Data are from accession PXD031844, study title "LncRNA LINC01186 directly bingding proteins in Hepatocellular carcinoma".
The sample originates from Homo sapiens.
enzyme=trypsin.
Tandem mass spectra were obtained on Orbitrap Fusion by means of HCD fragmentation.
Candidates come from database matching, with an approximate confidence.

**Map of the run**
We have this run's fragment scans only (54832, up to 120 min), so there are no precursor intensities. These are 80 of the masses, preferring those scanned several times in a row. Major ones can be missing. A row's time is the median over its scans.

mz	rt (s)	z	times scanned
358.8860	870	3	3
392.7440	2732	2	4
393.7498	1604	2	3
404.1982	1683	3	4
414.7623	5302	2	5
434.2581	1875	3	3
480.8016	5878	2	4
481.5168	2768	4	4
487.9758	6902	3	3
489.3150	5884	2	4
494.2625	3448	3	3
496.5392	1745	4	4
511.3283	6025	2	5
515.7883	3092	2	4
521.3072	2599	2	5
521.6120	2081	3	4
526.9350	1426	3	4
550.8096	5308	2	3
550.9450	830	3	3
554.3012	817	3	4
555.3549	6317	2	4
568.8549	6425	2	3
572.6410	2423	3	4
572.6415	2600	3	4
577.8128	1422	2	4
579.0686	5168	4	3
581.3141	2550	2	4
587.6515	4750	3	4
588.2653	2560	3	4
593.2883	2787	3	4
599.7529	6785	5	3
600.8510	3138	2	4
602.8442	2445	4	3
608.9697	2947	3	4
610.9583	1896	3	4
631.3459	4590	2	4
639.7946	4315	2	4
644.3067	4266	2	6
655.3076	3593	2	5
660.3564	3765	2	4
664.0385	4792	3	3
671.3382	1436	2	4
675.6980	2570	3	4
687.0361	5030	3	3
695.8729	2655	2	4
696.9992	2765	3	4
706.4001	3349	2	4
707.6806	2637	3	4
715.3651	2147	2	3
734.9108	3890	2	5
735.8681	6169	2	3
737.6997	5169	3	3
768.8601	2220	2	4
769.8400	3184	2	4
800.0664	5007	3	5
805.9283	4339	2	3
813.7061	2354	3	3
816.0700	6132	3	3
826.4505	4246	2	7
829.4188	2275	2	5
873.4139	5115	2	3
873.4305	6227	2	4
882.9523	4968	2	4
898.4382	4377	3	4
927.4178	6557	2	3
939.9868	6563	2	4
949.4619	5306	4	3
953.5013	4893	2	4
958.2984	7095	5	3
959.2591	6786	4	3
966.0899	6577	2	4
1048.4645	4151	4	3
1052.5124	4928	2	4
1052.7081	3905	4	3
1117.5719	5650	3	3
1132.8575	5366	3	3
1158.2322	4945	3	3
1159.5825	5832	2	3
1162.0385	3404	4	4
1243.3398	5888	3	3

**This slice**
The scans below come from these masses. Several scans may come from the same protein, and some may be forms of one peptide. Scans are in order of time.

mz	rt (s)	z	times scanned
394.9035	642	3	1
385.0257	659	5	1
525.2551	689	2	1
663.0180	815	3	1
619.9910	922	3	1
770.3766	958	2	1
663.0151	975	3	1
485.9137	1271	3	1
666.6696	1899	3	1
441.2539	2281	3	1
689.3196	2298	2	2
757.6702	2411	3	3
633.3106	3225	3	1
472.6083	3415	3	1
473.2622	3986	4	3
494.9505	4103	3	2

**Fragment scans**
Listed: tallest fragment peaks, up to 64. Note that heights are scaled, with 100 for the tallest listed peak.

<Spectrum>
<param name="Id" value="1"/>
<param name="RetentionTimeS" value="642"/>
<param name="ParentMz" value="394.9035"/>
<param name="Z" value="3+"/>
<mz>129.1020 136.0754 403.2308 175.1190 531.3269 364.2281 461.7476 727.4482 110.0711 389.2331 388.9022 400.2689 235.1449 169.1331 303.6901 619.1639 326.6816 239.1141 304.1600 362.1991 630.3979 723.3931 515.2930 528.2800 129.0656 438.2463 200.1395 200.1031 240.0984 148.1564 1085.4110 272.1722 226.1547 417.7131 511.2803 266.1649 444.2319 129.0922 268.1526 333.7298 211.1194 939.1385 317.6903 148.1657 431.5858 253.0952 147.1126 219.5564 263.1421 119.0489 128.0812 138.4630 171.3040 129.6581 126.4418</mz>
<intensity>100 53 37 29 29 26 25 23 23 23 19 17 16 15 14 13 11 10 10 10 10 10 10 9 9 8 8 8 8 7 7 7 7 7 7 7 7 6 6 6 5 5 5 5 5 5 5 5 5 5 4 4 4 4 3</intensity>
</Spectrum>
Candidate: QQAKPVKVER (very high, 99%)
Ion assignments: 175.12 [y1] | 239.11 [b2-18] | 240.10 [b2-17] | 266.16 [y4(2+)] | 268.15 [b5-18(2+)] | 304.16 [y2] | 317.69 [b6-18(2+)] | 364.23 [y6(2+)] | 388.90 [precursor-18(3+)] | 389.23 [precursor-17(3+)] | 403.23 [y3] | 438.25 [b4-18] | 531.33 [y4] | 630.40 [y5] | 727.45 [y6]

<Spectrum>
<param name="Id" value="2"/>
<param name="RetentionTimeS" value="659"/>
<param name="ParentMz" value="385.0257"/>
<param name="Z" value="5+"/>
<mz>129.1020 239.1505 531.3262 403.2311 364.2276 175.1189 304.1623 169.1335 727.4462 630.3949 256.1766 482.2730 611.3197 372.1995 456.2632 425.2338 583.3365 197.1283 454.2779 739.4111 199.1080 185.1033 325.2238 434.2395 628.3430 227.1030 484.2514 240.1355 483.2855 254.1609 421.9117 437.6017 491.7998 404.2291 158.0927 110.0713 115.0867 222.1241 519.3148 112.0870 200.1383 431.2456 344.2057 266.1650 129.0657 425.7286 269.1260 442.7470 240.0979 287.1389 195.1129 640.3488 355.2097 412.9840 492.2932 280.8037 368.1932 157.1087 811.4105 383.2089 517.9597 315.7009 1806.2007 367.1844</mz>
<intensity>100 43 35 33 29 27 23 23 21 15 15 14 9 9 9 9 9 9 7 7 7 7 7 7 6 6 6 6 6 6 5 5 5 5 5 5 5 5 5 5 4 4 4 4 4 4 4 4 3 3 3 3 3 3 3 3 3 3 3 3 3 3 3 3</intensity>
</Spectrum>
Relative to scan 1, this peptide measures about 738.40 Da heavier. Recurring here: that scan's y1, y2, y3, y4, y4(2+), y5, y6 and y6(2+).
Candidate: VRPEEKQQAKPVKVER (very high, 99%)
Ion assignments: 112.09 [Imm-R-17] | 157.11 [y1-18] | 158.09 [y1-17] | 169.13 [int(PV-28)] | 175.12 [y1] | 197.13 [int(PV)] | 199.11 [int(PE-28)] | 200.14 [int(AK)] | 227.10 [int(PE)] | 239.15 [b2-17] | 254.16 [int(RP)] | 256.18 [b2] | 266.17 [y4(2+)] | 287.14 [y2-17] | 304.16 [y2] | 315.70 [y5(2+)] | 325.22 [int(KPV)] | 364.23 [y6(2+)] | 403.23 [y3] | 425.23 [b7-18(2+)] | 425.73 [b7-17(2+)] | 431.25 [b11(3+)] | 434.24 [b7(2+)] | 437.60 [y11(3+)] | 454.28 [a4] | 482.27 [b4] | 519.31 [y9-17(2+)] | 531.33 [y4] | 583.34 [y10-17(2+)] | 611.32 [b5] | 630.39 [y5] | 727.45 [y6] | 739.41 [b6]

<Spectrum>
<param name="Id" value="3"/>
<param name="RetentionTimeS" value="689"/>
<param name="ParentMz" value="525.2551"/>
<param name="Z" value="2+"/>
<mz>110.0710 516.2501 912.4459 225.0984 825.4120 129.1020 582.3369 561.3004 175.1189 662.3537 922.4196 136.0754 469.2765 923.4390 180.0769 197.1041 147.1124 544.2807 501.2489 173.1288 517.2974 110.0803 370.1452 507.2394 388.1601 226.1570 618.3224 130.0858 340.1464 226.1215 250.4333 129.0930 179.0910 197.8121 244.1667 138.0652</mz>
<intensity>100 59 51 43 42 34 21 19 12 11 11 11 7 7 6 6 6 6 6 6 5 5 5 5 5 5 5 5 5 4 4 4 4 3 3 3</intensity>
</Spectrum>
Candidate: HSYTPTTSR (very high, 99%)
Ion assignments: 110.07 [Imm-H] | 136.08 [Imm-Y] | 175.12 [y1] | 197.10 [a2] | 225.10 [b2] | 388.16 [b3] | 516.25 [precursor-18(2+)] | 544.28 [y5-17] | 561.30 [y5] | 662.35 [y6] | 825.41 [y7] | 912.45 [y8]

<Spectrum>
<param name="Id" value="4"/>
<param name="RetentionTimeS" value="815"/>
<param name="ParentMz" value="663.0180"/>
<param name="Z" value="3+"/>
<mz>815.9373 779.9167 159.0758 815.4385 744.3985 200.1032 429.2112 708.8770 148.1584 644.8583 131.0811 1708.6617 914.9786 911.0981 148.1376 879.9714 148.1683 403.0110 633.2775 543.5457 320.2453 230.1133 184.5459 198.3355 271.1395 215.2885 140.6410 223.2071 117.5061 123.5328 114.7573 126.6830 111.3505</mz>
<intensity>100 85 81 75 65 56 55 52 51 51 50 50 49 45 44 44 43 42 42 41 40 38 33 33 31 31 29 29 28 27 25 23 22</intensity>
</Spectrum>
Candidate: SAAQAAAQTNSN[Deamidated]AAGKQLRK (low, 40%); alternatively SAAQAAAQTN[Deamidated]SNAAGKQLRK (very low, 30%); alternatively SAAQAAAQTNSNAAGKQ[Deamidated]LRK (very low, 10%)
Ion assignments, assuming the first: 131.08 [a2] | 159.08 [b2] | 200.10 [int(AAG)] | 230.11 [b3] | 271.14 [int(AAQ)] | 429.21 [b5] | 644.86 [y12(2+)] | 708.88 [y13(2+)] | 744.40 [y14(2+)] | 779.92 [y15(2+)] | 815.44 [y16(2+)] | 815.94 [y16(2+) isotope] | 914.98 [y18(2+)]

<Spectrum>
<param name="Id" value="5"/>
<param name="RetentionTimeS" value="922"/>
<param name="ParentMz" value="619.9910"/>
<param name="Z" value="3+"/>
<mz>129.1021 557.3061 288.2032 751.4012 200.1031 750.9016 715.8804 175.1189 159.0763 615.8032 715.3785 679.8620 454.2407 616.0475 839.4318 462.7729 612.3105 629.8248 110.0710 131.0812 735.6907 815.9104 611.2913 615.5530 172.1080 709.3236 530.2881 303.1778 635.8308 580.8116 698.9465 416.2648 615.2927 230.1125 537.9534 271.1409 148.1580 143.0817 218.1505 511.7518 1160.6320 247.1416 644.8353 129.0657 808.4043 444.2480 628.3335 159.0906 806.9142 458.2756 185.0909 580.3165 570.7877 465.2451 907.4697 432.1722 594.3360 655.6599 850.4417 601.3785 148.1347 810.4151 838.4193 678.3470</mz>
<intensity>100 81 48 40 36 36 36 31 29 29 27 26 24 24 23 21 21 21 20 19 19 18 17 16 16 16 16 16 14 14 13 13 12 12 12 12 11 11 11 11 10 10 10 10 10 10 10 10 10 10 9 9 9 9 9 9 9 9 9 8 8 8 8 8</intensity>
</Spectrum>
Candidate: SAAQAAAQTNSNAAGKQLR (very high, 99%)
Ion assignments: 131.08 [a2] | 159.08 [b2] | 175.12 [y1] | 200.10 [int(AAG)] | 230.11 [b3] | 271.14 [int(AAQ)] | 288.20 [y2] | 416.26 [y3] | 580.32 [y11(2+)] | 601.38 [y5] | 635.83 [y12-17(2+)] | 679.86 [y13(2+)] | 715.38 [y14(2+)] | 715.88 [y14(2+) isotope] | 750.90 [y15(2+)] | 751.40 [y15(2+) isotope] | 850.44 [y17(2+)]

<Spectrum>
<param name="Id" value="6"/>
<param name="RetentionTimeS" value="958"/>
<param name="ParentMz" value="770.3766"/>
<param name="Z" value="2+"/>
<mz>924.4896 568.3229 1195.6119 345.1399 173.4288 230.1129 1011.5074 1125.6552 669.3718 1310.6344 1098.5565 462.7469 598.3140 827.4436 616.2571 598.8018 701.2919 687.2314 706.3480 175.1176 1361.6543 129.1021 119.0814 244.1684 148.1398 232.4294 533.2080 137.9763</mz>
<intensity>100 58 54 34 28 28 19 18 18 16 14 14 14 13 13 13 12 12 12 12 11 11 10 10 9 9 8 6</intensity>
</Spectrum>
Candidate: TQDPSSPGTTPPQAR (very high, 99%)
Ion assignments: 175.12 [y1] | 230.11 [b2] | 345.14 [b3] | 462.75 [y9(2+)] | 568.32 [y5] | 598.31 [y12(2+)] | 616.26 [b6] | 669.37 [y6] | 827.44 [y8] | 924.49 [y9] | 1011.51 [y10] | 1098.56 [y11] | 1195.61 [y12] | 1310.63 [y13]

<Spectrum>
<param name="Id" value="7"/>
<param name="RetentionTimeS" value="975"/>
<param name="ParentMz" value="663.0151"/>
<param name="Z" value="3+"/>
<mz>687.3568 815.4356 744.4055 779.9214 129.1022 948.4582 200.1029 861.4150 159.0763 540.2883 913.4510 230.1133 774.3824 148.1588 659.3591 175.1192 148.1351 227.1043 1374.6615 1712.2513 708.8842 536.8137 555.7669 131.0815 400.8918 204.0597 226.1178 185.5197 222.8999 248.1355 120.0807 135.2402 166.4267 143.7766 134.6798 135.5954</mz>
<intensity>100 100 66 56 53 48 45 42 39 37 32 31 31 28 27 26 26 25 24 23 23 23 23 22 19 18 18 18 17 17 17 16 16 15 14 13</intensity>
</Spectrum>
Compared with scan 5, the neutral mass is about 129.07 Da heavier. Recurring here: scan 5's b2 and b3. Moved by the same mass, divided by the ion's charge: scan 5's y13(2+) to 744.41 (y14(2+) here), y14(2+) to 779.92 (y15(2+) here), y15(2+) to 815.44 (y16(2+) here).
Candidate: SAAQAAAQTN[Deamidated]SNAAGKQLRK (moderate, 75%); alternatively SAAQAAAQ[Deamidated]TNSNAAGKQLRK (very low, 10%)
Ion assignments, assuming the first: 129.10 [y1-18] | 131.08 [a2] | 159.08 [b2] | 200.10 [int(AAG)] | 230.11 [b3] | 536.81 [y10(2+)] | 708.88 [y13(2+)] | 744.41 [y14(2+)] | 779.92 [y15(2+)] | 815.44 [y16(2+)]

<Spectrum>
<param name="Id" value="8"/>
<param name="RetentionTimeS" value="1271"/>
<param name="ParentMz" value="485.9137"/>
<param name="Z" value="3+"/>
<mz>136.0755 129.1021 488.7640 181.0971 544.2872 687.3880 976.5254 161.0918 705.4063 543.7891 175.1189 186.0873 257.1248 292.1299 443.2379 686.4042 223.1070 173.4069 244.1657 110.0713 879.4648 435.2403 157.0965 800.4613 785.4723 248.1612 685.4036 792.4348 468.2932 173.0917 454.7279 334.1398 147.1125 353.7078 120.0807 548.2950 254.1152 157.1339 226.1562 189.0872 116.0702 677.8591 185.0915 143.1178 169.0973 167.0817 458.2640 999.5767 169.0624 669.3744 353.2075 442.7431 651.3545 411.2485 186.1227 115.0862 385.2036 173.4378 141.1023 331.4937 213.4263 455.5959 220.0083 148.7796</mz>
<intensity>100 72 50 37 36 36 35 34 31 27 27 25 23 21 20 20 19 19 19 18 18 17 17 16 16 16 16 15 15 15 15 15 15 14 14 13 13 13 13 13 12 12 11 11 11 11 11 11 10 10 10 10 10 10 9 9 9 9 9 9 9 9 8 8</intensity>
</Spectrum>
Candidate: TSYQPSSPGRFTK (very high, 99%)
Ion assignments: 116.07 [y2-17(2+)] | 120.08 [Imm-F] | 129.10 [y1-18] | 136.08 [Imm-Y] | 147.11 [y1] | 161.09 [a2] | 189.09 [b2] | 248.16 [y2] | 334.14 [b3-18] | 353.21 [y6(2+)] | 488.76 [y9(2+)] | 543.79 [y10-18(2+)] | 544.29 [y10-17(2+)] | 687.39 [y6-18] | 705.41 [y6] | 792.43 [y7] | 879.46 [y8] | 976.53 [y9]

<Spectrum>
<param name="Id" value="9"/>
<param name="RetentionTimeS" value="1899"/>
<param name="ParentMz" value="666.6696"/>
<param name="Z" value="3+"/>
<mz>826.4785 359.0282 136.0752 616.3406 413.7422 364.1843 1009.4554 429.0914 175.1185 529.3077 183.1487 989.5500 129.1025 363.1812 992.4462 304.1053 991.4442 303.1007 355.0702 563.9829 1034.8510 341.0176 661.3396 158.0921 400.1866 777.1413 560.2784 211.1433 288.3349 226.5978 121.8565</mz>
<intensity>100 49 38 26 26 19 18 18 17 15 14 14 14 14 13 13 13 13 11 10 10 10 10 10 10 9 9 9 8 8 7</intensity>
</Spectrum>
Candidate: SRSSSVGSSSSYPISPAVSR (high, 90%)
Ion assignments: 136.08 [Imm-Y] | 158.09 [y1-17] | 175.12 [y1] | 183.15 [int(PI-28)] | 211.14 [int(PI)] | 413.74 [y8(2+)] | 529.31 [y5] | 616.34 [y6] | 826.48 [y8] | 989.55 [y9] | 991.44 [b11-18] | 992.45 [b11-18 isotope] | 1009.46 [b11]

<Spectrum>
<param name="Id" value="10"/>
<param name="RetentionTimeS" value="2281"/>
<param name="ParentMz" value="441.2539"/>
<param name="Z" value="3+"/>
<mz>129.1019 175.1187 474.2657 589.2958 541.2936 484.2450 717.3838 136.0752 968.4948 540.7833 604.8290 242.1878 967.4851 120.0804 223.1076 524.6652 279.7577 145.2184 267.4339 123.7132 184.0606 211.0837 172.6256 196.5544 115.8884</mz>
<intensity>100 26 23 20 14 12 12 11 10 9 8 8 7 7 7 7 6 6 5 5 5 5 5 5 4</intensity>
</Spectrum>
Candidate: LKISYKDALDR (very high, 99%)
Ion assignments: 136.08 [Imm-Y] | 175.12 [y1] | 242.19 [b2] | 474.27 [y4] | 484.25 [y8(2+)] | 540.78 [y9(2+)] | 589.30 [y5] | 604.83 [y10(2+)] | 717.38 [y6] | 967.49 [y8]

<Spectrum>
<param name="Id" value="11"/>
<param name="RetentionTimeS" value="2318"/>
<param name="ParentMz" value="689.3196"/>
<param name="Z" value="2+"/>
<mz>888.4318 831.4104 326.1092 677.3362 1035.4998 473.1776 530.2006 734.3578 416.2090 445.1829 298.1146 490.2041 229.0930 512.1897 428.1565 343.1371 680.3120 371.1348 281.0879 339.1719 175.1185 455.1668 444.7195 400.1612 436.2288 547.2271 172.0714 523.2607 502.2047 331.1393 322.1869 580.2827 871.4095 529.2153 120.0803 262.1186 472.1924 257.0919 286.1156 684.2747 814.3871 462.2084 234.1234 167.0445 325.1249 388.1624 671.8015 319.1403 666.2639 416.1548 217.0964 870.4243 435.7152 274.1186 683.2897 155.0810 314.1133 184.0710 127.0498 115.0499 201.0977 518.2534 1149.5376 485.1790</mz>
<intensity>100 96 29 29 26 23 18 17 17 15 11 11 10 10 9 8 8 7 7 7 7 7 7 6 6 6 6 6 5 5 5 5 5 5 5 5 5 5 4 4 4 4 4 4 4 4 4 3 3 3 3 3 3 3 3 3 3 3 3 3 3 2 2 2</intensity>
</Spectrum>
Candidate: GGGGNFGPGPGSNFR (very high, 99%)
Ion assignments: 115.05 [b2] | 120.08 [Imm-F] | 155.08 [int(GP)] | 172.07 [b3] | 175.12 [y1] | 201.10 [a4] | 229.09 [b4] | 234.12 [int(NF-28)] | 262.12 [int(NF)] | 286.12 [int(GGGN)] | 319.14 [int(GNF)] | 322.19 [y2] | 325.12 [b5-18] | 326.11 [b5-17] | 343.14 [b5] | 416.21 [y8(2+)] | 435.72 [y9-18(2+)] | 436.23 [y3] | 444.72 [y9(2+)] | 462.21 [a6] | 472.19 [b6-18] | 473.18 [b6-17] | 490.20 [b6] | 518.25 [y10(2+)] | 523.26 [y4] | 529.22 [b7-18] | 530.20 [b7-17] | 547.23 [b7] | 580.28 [y5] | 677.34 [y6] | 680.31 [precursor-18(2+)] | 683.29 [b9-18] | 684.27 [b9-17] | 734.36 [y7] | 814.39 [y8-17] | 831.41 [y8] | 870.42 [y9-18] | 871.41 [y9-17] | 888.43 [y9] | 1035.50 [y10] | 1149.54 [y11]

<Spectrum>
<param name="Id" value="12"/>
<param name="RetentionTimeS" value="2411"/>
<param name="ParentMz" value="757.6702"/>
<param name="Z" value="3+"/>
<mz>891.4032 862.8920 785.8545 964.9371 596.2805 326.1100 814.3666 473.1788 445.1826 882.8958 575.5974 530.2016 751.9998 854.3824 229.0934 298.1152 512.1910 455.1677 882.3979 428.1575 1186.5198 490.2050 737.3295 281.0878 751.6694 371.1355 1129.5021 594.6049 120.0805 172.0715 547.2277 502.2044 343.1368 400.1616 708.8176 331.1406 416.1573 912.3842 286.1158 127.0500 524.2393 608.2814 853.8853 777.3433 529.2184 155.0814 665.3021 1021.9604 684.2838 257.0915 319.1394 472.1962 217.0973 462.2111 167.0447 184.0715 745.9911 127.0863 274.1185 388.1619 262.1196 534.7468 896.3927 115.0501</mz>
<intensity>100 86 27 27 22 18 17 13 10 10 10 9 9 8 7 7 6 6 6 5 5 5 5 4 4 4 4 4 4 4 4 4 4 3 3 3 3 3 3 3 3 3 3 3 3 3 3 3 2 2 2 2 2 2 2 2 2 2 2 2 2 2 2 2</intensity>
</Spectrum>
Against scan 11, the neutral mass is about 893.36 Da heavier. The peaks in common include that scan's b2, b3, b4, b5, b6 and b7. Moved by the same mass, divided by the ion's charge: that scan's y8(2+) to 862.89 (y18(2+) here), y9(2+) to 891.40 (y19(2+) here), y10(2+) to 964.94 (y20(2+) here).
Candidate: GGGGNFGPGPGSNFRGGSDGYGSGR (very high, 99%)
Ion assignments: 115.05 [b2] | 120.08 [Imm-F] | 127.09 [int(GP-28)] | 155.08 [int(GP)] | 172.07 [b3] | 229.09 [b4] | 262.12 [int(NF)] | 286.12 [int(GGGN)] | 319.14 [int(GNF)] | 326.11 [b5-17] | 343.14 [b5] | 462.21 [a6] | 472.20 [b6-18] | 473.18 [b6-17] | 490.21 [b6] | 529.22 [b7-18] | 530.20 [b7-17] | 534.75 [y11(2+)] | 547.23 [b7] | 596.28 [y6] | 608.28 [y12(2+)] | 665.30 [y13(2+)] | 737.33 [b17(2+)] | 751.67 [precursor-18(3+)] | 752.00 [precursor-17(3+)] | 777.34 [y16-17(2+)] | 785.85 [y16(2+)] | 814.37 [y17(2+)] | 853.89 [y18-18(2+)] | 854.38 [y18-17(2+)] | 862.89 [y18(2+)] | 882.40 [y19-18(2+)] | 882.90 [y19-17(2+)] | 891.40 [y19(2+)] | 912.38 [y10] | 964.94 [y20(2+)] | 1021.96 [y21(2+)]

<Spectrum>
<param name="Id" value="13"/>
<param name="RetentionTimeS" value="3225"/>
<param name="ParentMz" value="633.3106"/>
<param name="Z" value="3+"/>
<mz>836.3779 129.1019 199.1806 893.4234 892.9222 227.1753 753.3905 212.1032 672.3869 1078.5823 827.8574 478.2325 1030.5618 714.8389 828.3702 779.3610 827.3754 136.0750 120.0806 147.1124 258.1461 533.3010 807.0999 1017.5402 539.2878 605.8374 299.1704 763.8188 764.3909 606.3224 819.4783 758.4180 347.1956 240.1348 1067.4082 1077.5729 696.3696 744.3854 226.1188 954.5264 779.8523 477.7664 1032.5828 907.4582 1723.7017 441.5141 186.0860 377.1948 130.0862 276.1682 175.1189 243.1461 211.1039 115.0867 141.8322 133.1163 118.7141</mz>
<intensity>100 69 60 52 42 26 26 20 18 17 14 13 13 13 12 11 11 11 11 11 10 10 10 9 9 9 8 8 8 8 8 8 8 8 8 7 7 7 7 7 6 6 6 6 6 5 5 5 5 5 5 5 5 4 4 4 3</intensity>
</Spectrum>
Candidate: ILNEMRDQYEKMAEK (very high, 99%)
Ion assignments: 129.10 [y1-18] | 130.09 [y1-17] | 136.08 [Imm-Y] | 147.11 [y1] | 199.18 [a2] | 227.18 [b2] | 258.15 [y2-18] | 347.20 [y3] | 478.23 [y4] | 606.32 [y5] | 714.84 [y11(2+)] | 779.36 [y12(2+)] | 827.38 [y13-18(2+)] | 827.86 [y13-17(2+)] | 836.38 [y13(2+)] | 892.92 [y14(2+)] | 893.42 [y14(2+) isotope]
Likely also present: FKGQILMPNIGYGSNKK, 3+, precursor 632.35. Ions: 533.30 [y5] | 696.37 [y6] | 753.39 [y7] | 1077.57 [y10]

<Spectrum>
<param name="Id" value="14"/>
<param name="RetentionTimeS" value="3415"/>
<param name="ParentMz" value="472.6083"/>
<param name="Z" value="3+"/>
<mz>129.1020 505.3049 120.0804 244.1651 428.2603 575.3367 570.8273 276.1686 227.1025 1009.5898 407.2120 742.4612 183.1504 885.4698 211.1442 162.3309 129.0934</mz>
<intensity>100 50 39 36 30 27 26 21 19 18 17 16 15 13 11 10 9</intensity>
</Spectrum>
Candidate: FKMPEINIKAPK (high, 90%)
Ion assignments: 120.08 [Imm-F] | 129.10 [y1-18] | 227.10 [int(PE)] | 244.17 [y2] | 276.17 [b2] | 407.21 [b3] | 505.30 [y9(2+)] | 570.83 [y10(2+)] | 1009.59 [y9]

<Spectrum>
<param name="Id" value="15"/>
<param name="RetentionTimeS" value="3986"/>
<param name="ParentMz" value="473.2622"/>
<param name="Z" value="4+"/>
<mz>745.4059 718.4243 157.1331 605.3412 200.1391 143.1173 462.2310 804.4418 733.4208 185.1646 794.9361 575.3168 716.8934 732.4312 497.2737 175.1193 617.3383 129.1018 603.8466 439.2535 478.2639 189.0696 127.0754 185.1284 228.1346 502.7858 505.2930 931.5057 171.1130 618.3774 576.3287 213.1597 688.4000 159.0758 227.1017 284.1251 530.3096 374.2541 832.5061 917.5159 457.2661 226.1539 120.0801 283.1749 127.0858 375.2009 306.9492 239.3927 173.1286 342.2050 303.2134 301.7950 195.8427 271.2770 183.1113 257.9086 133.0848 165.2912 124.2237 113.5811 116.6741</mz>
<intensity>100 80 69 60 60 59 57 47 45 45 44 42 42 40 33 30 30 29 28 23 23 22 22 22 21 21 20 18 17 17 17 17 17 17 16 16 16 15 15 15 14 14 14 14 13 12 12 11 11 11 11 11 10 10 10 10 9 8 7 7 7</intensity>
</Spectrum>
Candidate: MGIVGPEFKDKLLSAER (very high, 99%)
Ion assignments: 120.08 [Imm-F] | 175.12 [y1] | 189.07 [b2] | 284.13 [int(GPE)] | 375.20 [y3] | 462.23 [y4] | 478.26 [y12(3+)] | 497.27 [y13(3+)] | 530.31 [y9(2+)] | 575.32 [y5] | 603.85 [y10(2+)] | 688.40 [y6] | 716.89 [y12(2+)] | 745.41 [y13(2+)] | 794.94 [y14(2+)]

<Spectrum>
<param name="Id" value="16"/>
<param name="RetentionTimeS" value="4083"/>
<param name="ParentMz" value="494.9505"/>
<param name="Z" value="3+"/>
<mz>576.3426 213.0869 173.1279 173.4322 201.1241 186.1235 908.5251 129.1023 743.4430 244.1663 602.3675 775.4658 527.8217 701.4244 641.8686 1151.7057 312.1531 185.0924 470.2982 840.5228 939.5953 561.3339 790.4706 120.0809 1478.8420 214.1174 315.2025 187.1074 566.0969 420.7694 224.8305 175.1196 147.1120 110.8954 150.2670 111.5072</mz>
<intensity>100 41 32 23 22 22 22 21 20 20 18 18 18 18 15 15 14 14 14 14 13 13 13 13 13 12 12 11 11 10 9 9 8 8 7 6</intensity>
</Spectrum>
Candidate: ISMPDVGLNLKAPK (very high, 99%)
Ion assignments: 129.10 [y1-18] | 147.11 [y1] | 173.13 [a2] | 185.09 [int(PD-28)] | 201.12 [b2] | 213.09 [int(PD)] | 244.17 [y2] | 312.15 [int(PDV)] | 315.20 [y3] | 420.77 [y8(2+)] | 470.30 [y9(2+)] | 527.82 [y10(2+)] | 576.34 [y11(2+)] | 641.87 [y12(2+)] | 840.52 [y8] | 939.60 [y9]

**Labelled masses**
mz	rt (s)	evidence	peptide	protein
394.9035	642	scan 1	QQAKPVKVER	HDGFL2
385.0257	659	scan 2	VRPEEKQQAKPVKVER	HDGFL2
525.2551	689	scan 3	HSYTPTTSR	ABLIM1
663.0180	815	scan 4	SAAQAAAQTNSN[Deamidated]AAGKQLRK (only a guess)	SERBP1, if the peptide is right
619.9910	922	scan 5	SAAQAAAQTNSNAAGKQLR	SERBP1
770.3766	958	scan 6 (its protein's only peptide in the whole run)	TQDPSSPGTTPPQAR	CHAF1B (rests on one peptide)
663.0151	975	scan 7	SAAQAAAQTN[Deamidated]SNAAGKQLRK (site uncertain)	SERBP1
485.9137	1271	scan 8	TSYQPSSPGRFTK	TRIM29
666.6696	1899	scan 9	SRSSSVGSSSSYPISPAVSR	PLEC
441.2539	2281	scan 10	LKISYKDALDR	PLEC
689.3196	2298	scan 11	GGGGNFGPGPGSNFR	HNRNPA2B1
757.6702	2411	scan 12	GGGGNFGPGPGSNFRGGSDGYGSGR	HNRNPA2B1
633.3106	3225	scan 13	ILNEMRDQYEKMAEK	KRT14 (or a close relative), a contaminant
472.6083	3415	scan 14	FKMPEINIKAPK	AHNAK
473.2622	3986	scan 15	MGIVGPEFKDKLLSAER	PLEC
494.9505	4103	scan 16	ISMPDVGLNLKAPK	AHNAK

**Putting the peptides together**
- Scans 1 and 2: 2 peptides of Hepatoma-derived growth factor-related protein 2 (HDGFL2, Q7Z4V5). These scans cover residues 434-449 of its 671 residues.
- Scans 5 and 7: 2 peptides of SERPINE1 mRNA-binding protein 1 (SERBP1, Q8NC51). These scans cover residues 53-72 of its 408 residues. Scan 4 may belong here too.
- Scans 9, 10 and 15: 3 peptides of Plectin (PLEC, Q15149). These scans cover residues 4130-4146, 4382-4401 and 4579-4589 of its 4684 residues.
- Scans 11 and 12: 2 peptides of Heterogeneous nuclear ribonucleoproteins A2/B1 (HNRNPA2B1, P22626). These scans cover residues 214-238 of its 353 residues.
- Scans 14 and 16: 2 peptides of Neuroblast differentiation-associated protein AHNAK (AHNAK, Q09666). These scans cover residues 1579-1592 and 4837-4848 of its 5890 residues.